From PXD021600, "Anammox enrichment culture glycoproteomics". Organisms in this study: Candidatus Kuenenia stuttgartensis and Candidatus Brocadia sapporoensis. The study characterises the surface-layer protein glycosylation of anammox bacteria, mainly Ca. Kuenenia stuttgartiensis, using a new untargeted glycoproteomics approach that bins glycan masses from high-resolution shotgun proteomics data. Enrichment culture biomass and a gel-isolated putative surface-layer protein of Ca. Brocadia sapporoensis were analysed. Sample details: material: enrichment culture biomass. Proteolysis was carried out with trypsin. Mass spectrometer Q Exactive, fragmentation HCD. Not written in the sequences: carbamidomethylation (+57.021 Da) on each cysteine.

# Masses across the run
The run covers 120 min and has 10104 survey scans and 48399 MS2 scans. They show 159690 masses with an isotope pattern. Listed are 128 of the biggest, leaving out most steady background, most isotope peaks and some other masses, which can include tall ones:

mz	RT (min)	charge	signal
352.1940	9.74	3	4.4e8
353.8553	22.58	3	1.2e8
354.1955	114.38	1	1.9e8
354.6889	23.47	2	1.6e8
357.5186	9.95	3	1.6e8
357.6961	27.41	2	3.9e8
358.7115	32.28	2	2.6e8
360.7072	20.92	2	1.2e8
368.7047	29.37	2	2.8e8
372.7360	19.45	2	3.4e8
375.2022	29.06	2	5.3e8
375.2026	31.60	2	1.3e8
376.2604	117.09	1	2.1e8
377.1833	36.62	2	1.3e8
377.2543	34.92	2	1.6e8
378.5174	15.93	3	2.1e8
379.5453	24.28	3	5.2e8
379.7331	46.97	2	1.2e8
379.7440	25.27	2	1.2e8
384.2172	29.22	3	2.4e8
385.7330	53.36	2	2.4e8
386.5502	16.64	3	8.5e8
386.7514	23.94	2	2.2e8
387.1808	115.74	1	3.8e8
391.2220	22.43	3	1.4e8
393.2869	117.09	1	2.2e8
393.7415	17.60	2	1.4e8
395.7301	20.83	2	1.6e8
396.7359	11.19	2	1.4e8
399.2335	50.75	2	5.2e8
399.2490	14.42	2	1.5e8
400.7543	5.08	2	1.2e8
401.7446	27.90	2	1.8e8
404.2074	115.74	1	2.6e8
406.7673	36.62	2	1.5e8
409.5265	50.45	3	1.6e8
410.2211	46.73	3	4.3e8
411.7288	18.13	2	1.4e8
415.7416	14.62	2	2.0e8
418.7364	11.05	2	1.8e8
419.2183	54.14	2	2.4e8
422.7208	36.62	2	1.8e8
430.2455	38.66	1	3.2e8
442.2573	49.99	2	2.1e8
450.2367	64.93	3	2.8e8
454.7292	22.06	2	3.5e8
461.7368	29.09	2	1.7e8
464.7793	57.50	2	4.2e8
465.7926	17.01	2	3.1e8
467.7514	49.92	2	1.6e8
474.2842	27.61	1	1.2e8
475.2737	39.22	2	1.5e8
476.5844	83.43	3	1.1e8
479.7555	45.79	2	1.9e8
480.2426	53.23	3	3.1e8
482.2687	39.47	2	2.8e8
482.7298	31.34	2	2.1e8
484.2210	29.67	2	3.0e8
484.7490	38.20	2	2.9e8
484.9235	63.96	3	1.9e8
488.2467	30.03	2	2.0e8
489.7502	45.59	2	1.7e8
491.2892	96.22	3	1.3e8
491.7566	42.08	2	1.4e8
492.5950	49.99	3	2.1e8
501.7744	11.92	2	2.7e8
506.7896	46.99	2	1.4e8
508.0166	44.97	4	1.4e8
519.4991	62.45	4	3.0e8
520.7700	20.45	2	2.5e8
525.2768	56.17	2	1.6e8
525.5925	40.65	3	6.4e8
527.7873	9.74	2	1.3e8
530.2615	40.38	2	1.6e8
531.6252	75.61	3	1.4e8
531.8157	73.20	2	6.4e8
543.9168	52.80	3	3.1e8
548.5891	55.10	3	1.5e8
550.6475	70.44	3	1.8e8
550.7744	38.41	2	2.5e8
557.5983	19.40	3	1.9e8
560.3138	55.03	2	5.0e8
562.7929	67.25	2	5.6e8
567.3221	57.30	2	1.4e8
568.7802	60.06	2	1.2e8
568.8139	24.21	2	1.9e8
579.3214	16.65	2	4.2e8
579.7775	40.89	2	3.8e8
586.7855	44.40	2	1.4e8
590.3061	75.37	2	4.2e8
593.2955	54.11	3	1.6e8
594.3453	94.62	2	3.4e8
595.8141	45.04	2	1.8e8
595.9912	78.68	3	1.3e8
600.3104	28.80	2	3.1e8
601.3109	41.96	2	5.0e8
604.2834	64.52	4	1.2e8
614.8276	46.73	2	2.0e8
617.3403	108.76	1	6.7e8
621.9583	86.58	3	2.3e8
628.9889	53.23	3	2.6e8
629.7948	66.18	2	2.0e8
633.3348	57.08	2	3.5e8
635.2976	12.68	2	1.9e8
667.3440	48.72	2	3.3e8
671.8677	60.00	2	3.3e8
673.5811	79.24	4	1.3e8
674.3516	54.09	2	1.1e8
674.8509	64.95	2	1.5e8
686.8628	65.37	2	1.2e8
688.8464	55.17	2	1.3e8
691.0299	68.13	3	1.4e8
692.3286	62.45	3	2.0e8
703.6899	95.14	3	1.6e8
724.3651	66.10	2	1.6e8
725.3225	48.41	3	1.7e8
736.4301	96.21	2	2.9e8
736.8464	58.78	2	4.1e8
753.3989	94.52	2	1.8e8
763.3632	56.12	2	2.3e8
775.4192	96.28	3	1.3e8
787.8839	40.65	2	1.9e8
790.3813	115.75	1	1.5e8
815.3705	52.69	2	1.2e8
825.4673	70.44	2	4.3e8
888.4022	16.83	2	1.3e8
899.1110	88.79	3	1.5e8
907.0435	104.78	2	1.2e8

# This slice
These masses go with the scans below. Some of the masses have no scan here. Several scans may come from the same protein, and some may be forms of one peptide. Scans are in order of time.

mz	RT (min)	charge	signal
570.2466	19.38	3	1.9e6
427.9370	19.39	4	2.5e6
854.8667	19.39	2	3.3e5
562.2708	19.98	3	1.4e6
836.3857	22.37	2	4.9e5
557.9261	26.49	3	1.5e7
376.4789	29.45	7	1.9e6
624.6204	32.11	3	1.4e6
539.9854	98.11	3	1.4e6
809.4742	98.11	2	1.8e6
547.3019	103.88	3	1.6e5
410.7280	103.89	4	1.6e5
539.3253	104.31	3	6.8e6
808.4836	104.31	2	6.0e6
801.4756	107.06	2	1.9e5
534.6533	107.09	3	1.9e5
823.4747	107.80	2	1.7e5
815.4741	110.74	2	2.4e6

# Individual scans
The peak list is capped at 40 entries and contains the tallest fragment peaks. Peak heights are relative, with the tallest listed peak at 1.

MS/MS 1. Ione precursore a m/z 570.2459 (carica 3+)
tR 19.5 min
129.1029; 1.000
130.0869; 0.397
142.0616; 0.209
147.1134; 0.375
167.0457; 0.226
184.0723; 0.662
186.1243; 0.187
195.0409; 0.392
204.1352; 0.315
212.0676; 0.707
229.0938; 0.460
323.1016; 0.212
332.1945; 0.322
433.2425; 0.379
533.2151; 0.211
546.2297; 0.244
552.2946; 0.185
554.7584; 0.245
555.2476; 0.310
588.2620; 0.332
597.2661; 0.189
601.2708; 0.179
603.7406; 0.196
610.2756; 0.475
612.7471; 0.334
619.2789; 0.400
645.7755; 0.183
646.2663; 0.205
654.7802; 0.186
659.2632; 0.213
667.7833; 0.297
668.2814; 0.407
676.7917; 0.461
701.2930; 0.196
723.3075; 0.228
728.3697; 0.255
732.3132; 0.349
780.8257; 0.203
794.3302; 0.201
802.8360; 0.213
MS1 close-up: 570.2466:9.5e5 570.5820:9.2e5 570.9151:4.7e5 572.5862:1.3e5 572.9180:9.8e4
ID: NNQDETAAVSAHTGAGK, carrying a calcium ion in place of two protons (+37.947 Da) at an undetermined site [0.90]
From: Putative outer membrane protein (OMP) (KSMBR1_1628, Q1PZX1, Kuenenia stuttgartiensis)
Ion assignments: {"129.10": "y1-H2O", "130.09": "y1-NH3", "147.11": "y1", "186.12": "y2-H2O", "204.14": "y2", "212.07": "b2-NH3", "229.09": "b2", "332.19": "y4", "433.24": "y5", "552.29": "y6-H2O", "610.28": "y13-H2O++", "619.28": "y13++", "667.78": "y14-H2O++", "668.28": "y14-NH3++", "676.79": "y14++", "728.37": "y8", "732.31": "y15-NH3++"}

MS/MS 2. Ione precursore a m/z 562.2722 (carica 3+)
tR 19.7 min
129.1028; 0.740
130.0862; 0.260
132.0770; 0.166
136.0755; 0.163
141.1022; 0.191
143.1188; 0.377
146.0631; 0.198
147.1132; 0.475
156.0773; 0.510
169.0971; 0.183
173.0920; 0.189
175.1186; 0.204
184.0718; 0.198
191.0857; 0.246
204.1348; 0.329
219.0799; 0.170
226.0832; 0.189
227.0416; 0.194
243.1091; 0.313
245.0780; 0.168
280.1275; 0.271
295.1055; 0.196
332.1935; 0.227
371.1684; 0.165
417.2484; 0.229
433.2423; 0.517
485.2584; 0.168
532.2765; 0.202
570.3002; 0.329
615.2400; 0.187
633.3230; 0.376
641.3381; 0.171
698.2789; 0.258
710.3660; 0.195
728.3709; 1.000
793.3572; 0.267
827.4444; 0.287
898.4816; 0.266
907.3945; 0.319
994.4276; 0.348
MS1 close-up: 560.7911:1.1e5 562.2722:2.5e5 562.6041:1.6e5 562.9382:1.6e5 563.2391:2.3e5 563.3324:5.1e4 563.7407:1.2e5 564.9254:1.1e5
ID: unidentified

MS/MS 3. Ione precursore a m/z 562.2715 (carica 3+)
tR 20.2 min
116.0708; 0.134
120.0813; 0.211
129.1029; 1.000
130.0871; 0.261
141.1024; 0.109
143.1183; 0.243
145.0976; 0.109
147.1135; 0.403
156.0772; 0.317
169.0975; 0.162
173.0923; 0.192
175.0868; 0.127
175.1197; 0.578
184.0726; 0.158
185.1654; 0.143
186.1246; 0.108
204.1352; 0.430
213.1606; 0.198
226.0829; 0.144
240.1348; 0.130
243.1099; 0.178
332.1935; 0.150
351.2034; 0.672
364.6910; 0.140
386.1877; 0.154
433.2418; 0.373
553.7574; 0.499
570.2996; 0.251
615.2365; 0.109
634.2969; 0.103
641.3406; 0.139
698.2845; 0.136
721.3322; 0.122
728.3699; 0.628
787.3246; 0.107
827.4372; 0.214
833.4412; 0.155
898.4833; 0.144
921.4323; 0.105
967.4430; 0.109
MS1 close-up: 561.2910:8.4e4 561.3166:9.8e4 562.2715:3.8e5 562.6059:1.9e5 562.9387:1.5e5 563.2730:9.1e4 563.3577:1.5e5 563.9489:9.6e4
ID: no peptide assigned

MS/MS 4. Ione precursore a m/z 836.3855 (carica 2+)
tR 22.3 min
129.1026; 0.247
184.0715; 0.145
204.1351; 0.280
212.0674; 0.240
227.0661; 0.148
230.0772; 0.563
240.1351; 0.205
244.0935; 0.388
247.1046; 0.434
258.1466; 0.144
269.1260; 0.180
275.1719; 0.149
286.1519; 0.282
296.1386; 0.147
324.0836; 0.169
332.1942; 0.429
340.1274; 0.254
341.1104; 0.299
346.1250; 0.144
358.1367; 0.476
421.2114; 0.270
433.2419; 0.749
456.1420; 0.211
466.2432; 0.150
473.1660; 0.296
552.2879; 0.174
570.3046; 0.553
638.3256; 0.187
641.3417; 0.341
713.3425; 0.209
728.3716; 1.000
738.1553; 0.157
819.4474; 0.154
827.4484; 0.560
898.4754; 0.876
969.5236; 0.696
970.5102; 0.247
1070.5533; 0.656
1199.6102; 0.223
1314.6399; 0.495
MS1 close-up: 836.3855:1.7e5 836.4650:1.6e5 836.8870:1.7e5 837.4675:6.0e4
Compared with scan 1, the neutral mass is about 36.96 Da lighter. Recurring here: scan 1's y2, y4, y5 and y8.
ID: NN[+0.9840]QDETAAVSAHTGAGK [0.65]; or N[+0.9840]NQDETAAVSAHTGAGK [0.30]
From: Putative outer membrane protein (OMP) (KSMBR1_1628, Q1PZX1, Kuenenia stuttgartiensis)
Ion assignments, assuming the first: {"129.10": "y1-H2O", "204.14": "y2", "212.07": "b2-H2O", "230.08": "b2", "244.09": "internal N[+0.9840]Q", "258.15": "y3-NH3", "275.17": "y3", "296.14": "internal SAH", "332.19": "y4", "340.13": "b3-H2O", "341.11": "b3-NH3", "346.13": "internal DET", "358.14": "b3", "433.24": "y5", "456.14": "b4-NH3", "473.17": "b4", "552.29": "y6-H2O", "570.30": "y6", "641.34": "y7", "713.34": "y15-NH3++", "728.37": "y8", "827.45": "y9", "898.48": "y10", "969.52": "y11", "1070.55": "y12", "1199.61": "y13", "1314.64": "y14"}

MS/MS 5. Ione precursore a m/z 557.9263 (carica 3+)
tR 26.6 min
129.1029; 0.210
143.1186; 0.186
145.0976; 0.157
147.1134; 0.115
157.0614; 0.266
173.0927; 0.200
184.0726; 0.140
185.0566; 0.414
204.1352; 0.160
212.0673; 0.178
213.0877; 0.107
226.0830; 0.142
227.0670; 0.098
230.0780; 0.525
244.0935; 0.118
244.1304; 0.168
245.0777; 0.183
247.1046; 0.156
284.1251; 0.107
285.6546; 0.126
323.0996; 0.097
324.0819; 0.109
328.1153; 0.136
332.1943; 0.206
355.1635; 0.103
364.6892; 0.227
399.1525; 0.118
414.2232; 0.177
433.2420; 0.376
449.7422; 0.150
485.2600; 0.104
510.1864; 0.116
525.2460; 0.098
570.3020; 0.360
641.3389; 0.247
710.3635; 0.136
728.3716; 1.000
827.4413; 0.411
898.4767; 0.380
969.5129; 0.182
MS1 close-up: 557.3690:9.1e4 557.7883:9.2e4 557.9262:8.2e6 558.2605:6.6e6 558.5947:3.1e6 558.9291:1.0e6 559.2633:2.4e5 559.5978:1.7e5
Compared with scan 1, the neutral mass is about 36.96 Da lighter. Shared peaks include that scan's y1, y2, y4, y5 and y8.
ID: NN[+0.9840]QDETAAVSAHTGAGK [0.50]; or N[+0.9840]NQDETAAVSAHTGAGK [0.45]
From: Putative outer membrane protein (OMP) (KSMBR1_1628, Q1PZX1, Kuenenia stuttgartiensis)
Ion assignments, assuming the first: {"129.10": "y1-H2O", "145.10": "internal TA-CO", "147.11": "y1", "173.09": "internal TA", "204.14": "y2", "212.07": "b2-H2O", "227.07": "internal DE-H2O", "230.08": "b2", "244.09": "internal N[+0.9840]Q", "244.13": "internal TAA", "245.08": "internal DE", "285.65": "y6++", "332.19": "y4", "364.69": "y8++", "414.22": "y9++", "433.24": "y5", "449.74": "y10++", "485.26": "y11++", "570.30": "y6", "641.34": "y7", "710.36": "y8-H2O", "728.37": "y8", "827.44": "y9", "898.48": "y10", "969.51": "y11"}

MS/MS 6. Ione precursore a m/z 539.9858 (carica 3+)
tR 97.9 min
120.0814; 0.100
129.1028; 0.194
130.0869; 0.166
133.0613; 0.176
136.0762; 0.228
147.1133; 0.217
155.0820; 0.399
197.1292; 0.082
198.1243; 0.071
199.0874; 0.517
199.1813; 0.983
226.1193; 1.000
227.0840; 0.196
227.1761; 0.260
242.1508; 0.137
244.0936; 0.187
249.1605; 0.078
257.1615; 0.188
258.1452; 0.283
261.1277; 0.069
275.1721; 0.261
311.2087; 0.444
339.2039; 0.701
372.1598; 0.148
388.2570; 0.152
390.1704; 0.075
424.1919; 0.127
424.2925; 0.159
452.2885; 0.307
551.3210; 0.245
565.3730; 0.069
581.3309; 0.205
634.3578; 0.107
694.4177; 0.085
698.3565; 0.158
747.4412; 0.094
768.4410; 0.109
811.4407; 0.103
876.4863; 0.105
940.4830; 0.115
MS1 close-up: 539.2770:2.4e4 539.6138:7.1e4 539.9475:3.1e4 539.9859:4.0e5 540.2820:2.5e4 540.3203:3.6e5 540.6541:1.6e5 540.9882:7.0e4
ID: LLPGALIELM[+15.9949]YIQK [0.99]
From: Putative outer membrane protein (OMP) (KSMBR1_1628, Q1PZX1, Kuenenia stuttgartiensis)
Ion assignments: {"129.10": "y1-H2O", "130.09": "y1-NH3", "136.08": "Imm-Y", "147.11": "y1", "199.18": "a2", "226.12": "internal PGA", "227.18": "b2", "242.15": "internal GAL", "257.16": "y2-H2O", "258.15": "y2-NH3", "275.17": "y2", "339.20": "internal LPGA", "372.16": "internal ELM[+15.9949]-H2O", "388.26": "y3", "390.17": "internal ELM[+15.9949]", "424.19": "internal LM[+15.9949]Y", "424.29": "a5", "452.29": "b5", "551.32": "y4", "565.37": "b6", "581.33": "internal PGALIE", "634.36": "y5-CH4SO", "698.36": "y5", "747.44": "y6-CH4SO", "811.44": "y6", "876.49": "y7-CH4SO", "940.48": "y7"}

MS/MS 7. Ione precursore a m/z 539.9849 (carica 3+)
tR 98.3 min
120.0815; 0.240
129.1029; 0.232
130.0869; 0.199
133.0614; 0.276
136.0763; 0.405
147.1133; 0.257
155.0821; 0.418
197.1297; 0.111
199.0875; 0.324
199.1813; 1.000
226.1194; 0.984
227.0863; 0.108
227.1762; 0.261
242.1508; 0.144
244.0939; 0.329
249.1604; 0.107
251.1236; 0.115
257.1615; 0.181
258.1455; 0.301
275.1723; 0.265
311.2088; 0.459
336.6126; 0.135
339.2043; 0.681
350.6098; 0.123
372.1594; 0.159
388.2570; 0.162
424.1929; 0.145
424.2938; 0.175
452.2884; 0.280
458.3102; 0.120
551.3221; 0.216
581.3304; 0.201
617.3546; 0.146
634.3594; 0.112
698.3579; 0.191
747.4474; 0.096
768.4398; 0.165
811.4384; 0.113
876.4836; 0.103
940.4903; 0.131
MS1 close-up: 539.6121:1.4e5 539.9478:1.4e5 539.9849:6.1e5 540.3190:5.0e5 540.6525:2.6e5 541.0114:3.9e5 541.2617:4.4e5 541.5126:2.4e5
The same precursor as scan 6 and at about the same time. Shared peaks include scan 6's b5, y1, y2, y3, y4, y5, y6 and y7.
ID: LLPGALIELM[+15.9949]YIQK [0.99]
From: Putative outer membrane protein (OMP) (KSMBR1_1628, Q1PZX1, Kuenenia stuttgartiensis)
Ion assignments: {"129.10": "y1-H2O", "130.09": "y1-NH3", "136.08": "Imm-Y", "147.11": "y1", "199.18": "a2", "226.12": "internal PGA", "227.18": "b2", "242.15": "internal GAL", "257.16": "y2-H2O", "258.15": "y2-NH3", "275.17": "y2", "339.20": "internal LPGA", "388.26": "y3", "424.19": "internal LM[+15.9949]Y", "424.29": "a5", "452.29": "b5", "551.32": "y4", "581.33": "internal PGALIE", "634.36": "y5-CH4SO", "698.36": "y5", "747.45": "y6-CH4SO", "811.44": "y6", "876.48": "y7-CH4SO", "940.49": "y7"}

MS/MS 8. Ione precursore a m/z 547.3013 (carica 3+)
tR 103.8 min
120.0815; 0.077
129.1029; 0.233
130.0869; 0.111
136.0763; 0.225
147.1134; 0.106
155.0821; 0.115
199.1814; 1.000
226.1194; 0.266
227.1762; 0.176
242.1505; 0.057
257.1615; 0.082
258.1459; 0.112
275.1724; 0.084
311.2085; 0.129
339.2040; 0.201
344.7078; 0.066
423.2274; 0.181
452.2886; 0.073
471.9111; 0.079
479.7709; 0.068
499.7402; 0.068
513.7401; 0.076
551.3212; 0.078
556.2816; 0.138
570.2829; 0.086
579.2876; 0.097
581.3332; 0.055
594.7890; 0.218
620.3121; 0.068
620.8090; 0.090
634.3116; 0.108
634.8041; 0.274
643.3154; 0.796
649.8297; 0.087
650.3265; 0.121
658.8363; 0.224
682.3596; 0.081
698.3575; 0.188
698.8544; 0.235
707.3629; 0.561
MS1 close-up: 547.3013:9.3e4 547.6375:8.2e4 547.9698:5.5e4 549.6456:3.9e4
Relative to scan 6, this peptide measures about 21.95 Da heavier. Shared peaks include scan 6's b2, b5, y1, y2 and y4.
ID: LLPGALIELMYIQK + a calcium ion in place of two protons (+37.947 Da) (site open) [0.90]
From: Putative outer membrane protein (OMP) (KSMBR1_1628, Q1PZX1, Kuenenia stuttgartiensis)
Ion assignments: {"129.10": "y1-H2O", "130.09": "y1-NH3", "136.08": "Imm-Y", "147.11": "y1", "155.08": "internal PG", "199.18": "a2", "226.12": "internal PGA", "227.18": "b2", "242.15": "internal IQ", "257.16": "y2-H2O", "258.15": "y2-NH3", "275.17": "y2", "339.20": "internal LPGA", "452.29": "b5", "471.91": "y12+++", "551.32": "y4", "649.83": "y11-H2O++", "650.33": "y11-NH3++", "658.84": "y11++", "682.36": "y5", "698.36": "y12-H2O++", "698.85": "y12-NH3++", "707.36": "y12++"}

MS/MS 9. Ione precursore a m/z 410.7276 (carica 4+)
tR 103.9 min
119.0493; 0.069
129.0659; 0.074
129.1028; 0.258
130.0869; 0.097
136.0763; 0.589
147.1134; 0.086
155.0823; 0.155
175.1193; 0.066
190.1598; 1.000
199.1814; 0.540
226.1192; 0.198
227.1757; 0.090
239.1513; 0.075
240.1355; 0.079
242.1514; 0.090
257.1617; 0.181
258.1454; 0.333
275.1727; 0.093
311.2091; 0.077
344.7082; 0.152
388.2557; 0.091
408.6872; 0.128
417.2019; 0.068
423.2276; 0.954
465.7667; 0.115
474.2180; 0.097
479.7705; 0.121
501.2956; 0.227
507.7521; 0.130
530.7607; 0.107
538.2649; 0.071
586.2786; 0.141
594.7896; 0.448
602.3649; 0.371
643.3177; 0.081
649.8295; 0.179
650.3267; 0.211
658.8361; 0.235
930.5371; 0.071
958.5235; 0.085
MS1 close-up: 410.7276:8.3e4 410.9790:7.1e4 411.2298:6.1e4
Same neutral mass as scan 8, at another charge and at about the same time. Shared peaks include that scan's b2, y1, y2 and y11++.
ID: LLPGALIELMYIQK with a calcium ion in place of two protons (+37.947 Da) (unlocalised) [0.90]
From: Putative outer membrane protein (OMP) (KSMBR1_1628, Q1PZX1, Kuenenia stuttgartiensis)
Ion assignments: {"129.10": "y1-H2O", "130.09": "y1-NH3", "136.08": "Imm-Y", "147.11": "y1", "199.18": "a2", "226.12": "internal PGA", "227.18": "b2", "242.15": "internal GAL", "257.16": "y2-H2O", "258.15": "y2-NH3", "275.17": "y2", "388.26": "y3", "538.26": "y8++", "649.83": "y11-H2O++", "650.33": "y11-NH3++", "658.84": "y11++", "930.54": "a9", "958.52": "b9"}

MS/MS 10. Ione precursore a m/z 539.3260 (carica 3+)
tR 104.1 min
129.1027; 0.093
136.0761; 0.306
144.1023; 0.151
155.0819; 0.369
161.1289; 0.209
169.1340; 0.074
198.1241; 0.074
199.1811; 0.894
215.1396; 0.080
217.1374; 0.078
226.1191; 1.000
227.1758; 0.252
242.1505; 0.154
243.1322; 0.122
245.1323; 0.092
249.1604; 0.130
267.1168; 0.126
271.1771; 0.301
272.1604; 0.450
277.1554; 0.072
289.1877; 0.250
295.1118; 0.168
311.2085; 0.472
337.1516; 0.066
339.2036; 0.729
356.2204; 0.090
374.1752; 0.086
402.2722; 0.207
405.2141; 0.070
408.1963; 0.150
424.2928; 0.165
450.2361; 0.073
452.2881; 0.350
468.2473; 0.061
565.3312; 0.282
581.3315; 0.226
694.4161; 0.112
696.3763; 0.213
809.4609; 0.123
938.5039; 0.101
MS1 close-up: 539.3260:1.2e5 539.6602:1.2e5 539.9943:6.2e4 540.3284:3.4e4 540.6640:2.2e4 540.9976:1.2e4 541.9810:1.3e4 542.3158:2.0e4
ID: unassigned

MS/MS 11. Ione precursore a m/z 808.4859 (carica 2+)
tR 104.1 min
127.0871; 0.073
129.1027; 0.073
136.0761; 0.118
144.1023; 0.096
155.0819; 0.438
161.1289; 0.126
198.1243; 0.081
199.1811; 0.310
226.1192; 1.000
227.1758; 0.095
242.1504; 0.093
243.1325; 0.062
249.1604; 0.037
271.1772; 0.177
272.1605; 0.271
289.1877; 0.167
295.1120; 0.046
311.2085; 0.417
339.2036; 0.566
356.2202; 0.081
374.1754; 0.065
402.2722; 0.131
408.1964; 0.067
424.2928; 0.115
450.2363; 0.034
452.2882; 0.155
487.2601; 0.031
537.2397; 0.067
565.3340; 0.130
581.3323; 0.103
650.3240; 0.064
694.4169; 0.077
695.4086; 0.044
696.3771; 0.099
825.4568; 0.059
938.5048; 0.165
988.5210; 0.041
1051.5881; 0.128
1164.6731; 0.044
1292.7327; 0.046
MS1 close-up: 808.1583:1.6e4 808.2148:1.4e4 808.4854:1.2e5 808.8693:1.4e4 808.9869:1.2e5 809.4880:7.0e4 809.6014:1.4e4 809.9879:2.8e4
ID: none found

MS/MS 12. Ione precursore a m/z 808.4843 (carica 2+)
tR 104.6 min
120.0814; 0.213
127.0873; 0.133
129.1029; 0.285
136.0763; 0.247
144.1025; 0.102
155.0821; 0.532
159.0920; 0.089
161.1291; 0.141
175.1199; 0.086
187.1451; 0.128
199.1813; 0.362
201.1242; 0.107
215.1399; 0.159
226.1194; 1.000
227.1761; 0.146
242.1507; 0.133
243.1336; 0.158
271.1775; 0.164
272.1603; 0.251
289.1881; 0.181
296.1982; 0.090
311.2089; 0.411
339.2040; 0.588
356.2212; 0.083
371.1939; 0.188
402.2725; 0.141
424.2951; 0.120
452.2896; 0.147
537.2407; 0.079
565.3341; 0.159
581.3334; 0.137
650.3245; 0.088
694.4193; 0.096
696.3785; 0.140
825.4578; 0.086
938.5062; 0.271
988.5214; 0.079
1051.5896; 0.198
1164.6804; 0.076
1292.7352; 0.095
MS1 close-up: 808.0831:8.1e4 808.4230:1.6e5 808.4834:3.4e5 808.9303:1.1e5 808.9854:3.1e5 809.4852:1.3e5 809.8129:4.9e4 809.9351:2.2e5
ID: no confident match

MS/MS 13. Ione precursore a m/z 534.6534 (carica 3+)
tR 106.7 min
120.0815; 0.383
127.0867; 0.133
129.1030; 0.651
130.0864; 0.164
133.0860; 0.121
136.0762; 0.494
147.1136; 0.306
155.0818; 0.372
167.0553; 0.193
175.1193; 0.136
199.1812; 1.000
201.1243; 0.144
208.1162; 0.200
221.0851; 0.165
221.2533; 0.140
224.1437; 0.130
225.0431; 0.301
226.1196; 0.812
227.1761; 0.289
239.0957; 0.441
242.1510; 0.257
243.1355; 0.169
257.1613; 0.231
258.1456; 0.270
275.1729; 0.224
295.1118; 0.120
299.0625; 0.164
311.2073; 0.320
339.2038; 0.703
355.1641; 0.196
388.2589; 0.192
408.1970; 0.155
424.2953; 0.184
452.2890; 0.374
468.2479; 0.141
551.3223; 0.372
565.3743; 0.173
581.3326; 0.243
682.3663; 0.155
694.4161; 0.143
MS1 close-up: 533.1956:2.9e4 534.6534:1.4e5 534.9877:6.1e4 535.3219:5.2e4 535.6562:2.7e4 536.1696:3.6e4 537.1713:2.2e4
Relative to scan 7, the neutral mass is about 15.99 Da lighter. Recurring here: that scan's b2, b5, y1, y2, y3 and y4. Moved by the same mass: scan 7's y5 to 682.37.
ID: LLPGALIELMYIQK [0.99]
From: Putative outer membrane protein (OMP) (KSMBR1_1628, Q1PZX1, Kuenenia stuttgartiensis)
Ion assignments: {"129.10": "y1-H2O", "130.09": "y1-NH3", "136.08": "Imm-Y", "147.11": "y1", "199.18": "a2", "226.12": "internal PGA", "227.18": "b2", "242.15": "internal GAL", "257.16": "y2-H2O", "258.15": "y2-NH3", "275.17": "y2", "339.20": "internal LPGA", "388.26": "y3", "408.20": "internal LMY", "424.30": "a5", "452.29": "b5", "551.32": "y4", "565.37": "b6", "581.33": "internal PGALIE", "682.37": "y5"}

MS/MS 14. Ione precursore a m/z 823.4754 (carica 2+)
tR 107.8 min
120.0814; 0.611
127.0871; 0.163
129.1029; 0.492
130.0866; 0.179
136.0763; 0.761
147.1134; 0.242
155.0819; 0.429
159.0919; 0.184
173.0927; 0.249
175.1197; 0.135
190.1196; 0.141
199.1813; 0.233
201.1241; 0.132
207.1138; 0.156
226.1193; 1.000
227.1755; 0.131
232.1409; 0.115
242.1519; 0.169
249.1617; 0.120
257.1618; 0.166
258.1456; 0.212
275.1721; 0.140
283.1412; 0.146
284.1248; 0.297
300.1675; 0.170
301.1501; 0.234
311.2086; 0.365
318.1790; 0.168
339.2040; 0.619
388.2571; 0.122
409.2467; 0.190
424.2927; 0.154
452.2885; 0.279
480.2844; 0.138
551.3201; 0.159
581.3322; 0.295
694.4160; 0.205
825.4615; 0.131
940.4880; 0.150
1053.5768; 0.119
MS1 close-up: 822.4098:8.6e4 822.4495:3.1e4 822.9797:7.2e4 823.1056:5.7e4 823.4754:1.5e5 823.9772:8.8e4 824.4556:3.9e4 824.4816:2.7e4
Relative to scan 6, this peptide measures about 28.00 Da heavier. Shared peaks include scan 6's y1, y2, y3, y4 and y7. Shifted by that mass: scan 6's b5 to 480.28.
ID: [+27.9949]-LLPGALIELM[+15.9949]YIQK [0.80]
From: Putative outer membrane protein (OMP) (KSMBR1_1628, Q1PZX1, Kuenenia stuttgartiensis), if the peptide is right
Ion assignments: {"129.10": "y1-H2O", "130.09": "y1-NH3", "136.08": "Imm-Y", "147.11": "y1", "226.12": "internal PGA", "227.18": "a2", "242.15": "internal GAL", "257.16": "y2-H2O", "258.15": "y2-NH3", "275.17": "y2", "339.20": "internal LPGA", "388.26": "y3", "409.25": "b4", "452.29": "a5", "480.28": "b5", "551.32": "y4", "581.33": "internal PGALIE", "940.49": "y7", "1053.58": "y8"}

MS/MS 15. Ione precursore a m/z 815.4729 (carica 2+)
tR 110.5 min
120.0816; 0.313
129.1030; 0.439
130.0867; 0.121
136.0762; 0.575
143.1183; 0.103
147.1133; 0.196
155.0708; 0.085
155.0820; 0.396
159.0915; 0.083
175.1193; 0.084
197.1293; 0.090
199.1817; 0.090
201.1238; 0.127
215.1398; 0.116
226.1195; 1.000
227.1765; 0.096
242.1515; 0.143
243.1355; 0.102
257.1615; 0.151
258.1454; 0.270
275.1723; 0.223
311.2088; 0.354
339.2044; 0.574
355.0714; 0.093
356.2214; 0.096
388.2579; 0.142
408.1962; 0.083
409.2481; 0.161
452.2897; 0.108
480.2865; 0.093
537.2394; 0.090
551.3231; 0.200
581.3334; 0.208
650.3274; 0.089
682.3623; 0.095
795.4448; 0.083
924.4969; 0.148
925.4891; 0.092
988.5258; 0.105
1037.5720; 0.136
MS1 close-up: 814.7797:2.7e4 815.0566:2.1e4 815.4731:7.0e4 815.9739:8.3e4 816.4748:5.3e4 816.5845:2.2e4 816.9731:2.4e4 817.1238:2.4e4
Compared with scan 13, the neutral mass is about 27.99 Da heavier. The peaks in common include scan 13's y1, y2, y3, y4 and y5. Shifted by that mass: scan 13's b5 to 480.29.
ID: [+27.9949]-LLPGALIELMYIQK [0.80]
From: Putative outer membrane protein (OMP) (KSMBR1_1628, Q1PZX1, Kuenenia stuttgartiensis), if the peptide is right
Ion assignments: {"129.10": "y1-H2O", "130.09": "y1-NH3", "136.08": "Imm-Y", "147.11": "y1", "226.12": "internal PGA", "227.18": "a2", "242.15": "internal GAL", "257.16": "y2-H2O", "258.15": "y2-NH3", "275.17": "y2", "339.20": "internal LPGA", "356.22": "internal LIE", "388.26": "y3", "408.20": "internal LMY", "409.25": "b4", "452.29": "a5", "480.29": "b5", "537.24": "internal ELMY", "551.32": "y4", "581.33": "internal PGALIE", "682.36": "y5", "795.44": "y6", "924.50": "y7", "1037.57": "y8"}

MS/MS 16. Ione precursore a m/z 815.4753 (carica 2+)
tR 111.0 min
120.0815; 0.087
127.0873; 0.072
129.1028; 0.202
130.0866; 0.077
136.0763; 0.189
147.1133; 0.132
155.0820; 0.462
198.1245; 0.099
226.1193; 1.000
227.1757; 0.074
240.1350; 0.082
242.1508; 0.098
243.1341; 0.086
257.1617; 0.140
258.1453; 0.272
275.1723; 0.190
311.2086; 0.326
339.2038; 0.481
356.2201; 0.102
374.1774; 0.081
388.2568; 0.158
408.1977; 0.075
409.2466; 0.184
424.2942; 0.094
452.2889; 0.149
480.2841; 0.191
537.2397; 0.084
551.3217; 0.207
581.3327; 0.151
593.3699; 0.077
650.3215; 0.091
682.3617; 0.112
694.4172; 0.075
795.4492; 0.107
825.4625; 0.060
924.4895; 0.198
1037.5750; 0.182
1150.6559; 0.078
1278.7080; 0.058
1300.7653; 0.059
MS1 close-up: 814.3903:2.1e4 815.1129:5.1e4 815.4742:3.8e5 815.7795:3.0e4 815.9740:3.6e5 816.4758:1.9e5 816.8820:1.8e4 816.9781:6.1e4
Compared with scan 13, the neutral mass is about 28.00 Da heavier. Recurring here: scan 13's y1, y2, y3, y4 and y5. Shifted by that mass: that scan's b5 to 480.28, b6 to 593.37.
ID: [+27.9949]-LLPGALIELMYIQK [0.85]
From: Putative outer membrane protein (OMP) (KSMBR1_1628, Q1PZX1, Kuenenia stuttgartiensis)
Ion assignments: {"129.10": "y1-H2O", "130.09": "y1-NH3", "136.08": "Imm-Y", "147.11": "y1", "226.12": "internal PGA", "227.18": "a2", "242.15": "internal GAL", "257.16": "y2-H2O", "258.15": "y2-NH3", "275.17": "y2", "339.20": "internal LPGA", "356.22": "internal LIE", "374.18": "internal ELM", "388.26": "y3", "408.20": "internal LMY", "409.25": "b4", "452.29": "a5", "480.28": "b5", "537.24": "internal ELMY", "551.32": "y4", "581.33": "internal PGALIE", "593.37": "b6", "682.36": "y5", "795.45": "y6", "924.49": "y7", "1037.58": "y8", "1150.66": "y9", "1278.71": "y11"}

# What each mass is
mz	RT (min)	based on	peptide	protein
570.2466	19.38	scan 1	NNQDETAAVSAHTGAGK and a calcium ion in place of two protons (+37.947 Da), position not fixed by the fragments	Putative outer membrane protein (OMP) (Q1PZX1)
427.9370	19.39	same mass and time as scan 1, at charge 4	NNQDETAAVSAHTGAGK, carrying a calcium ion in place of two protons (+37.947 Da) at an undetermined site	Putative outer membrane protein (OMP) (Q1PZX1)
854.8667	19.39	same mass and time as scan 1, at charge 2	NNQDETAAVSAHTGAGK + a calcium ion in place of two protons (+37.947 Da) (site open)	Putative outer membrane protein (OMP) (Q1PZX1)
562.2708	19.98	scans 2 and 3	unknown	-
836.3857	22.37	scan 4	NN[+0.9840]QDETAAVSAHTGAGK (site uncertain)	Putative outer membrane protein (OMP) (Q1PZX1)
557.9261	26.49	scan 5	NN[+0.9840]QDETAAVSAHTGAGK (site uncertain)	Putative outer membrane protein (OMP) (Q1PZX1)
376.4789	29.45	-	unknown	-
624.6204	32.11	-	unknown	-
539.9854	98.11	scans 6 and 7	LLPGALIELM[+15.9949]YIQK	Putative outer membrane protein (OMP) (Q1PZX1)
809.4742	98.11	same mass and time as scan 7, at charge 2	LLPGALIELM[+15.9949]YIQK	Putative outer membrane protein (OMP) (Q1PZX1)
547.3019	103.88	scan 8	LLPGALIELMYIQK with a calcium ion in place of two protons (+37.947 Da) (unlocalised)	Putative outer membrane protein (OMP) (Q1PZX1)
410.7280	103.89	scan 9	LLPGALIELMYIQK with a calcium ion in place of two protons (+37.947 Da) (unlocalised)	Putative outer membrane protein (OMP) (Q1PZX1)
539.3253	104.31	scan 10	unknown	-
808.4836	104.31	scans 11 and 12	unknown	-
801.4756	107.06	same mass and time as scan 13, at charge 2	LLPGALIELMYIQK	Putative outer membrane protein (OMP) (Q1PZX1)
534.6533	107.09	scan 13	LLPGALIELMYIQK	Putative outer membrane protein (OMP) (Q1PZX1)
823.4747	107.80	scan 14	[+27.9949]-LLPGALIELM[+15.9949]YIQK (uncertain)	Putative outer membrane protein (OMP) (Q1PZX1), if the peptide is right
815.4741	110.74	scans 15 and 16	[+27.9949]-LLPGALIELMYIQK	Putative outer membrane protein (OMP) (Q1PZX1)

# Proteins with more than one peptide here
- Scans 1, 4, 5, 6, 7, 8, 9, 13 and 16: 2 peptides of Putative outer membrane protein (OMP) (KSMBR1_1628, Q1PZX1, Kuenenia stuttgartiensis). These scans cover residues 313-343 of its 556 residues. Scans 14 and 15 may belong here too.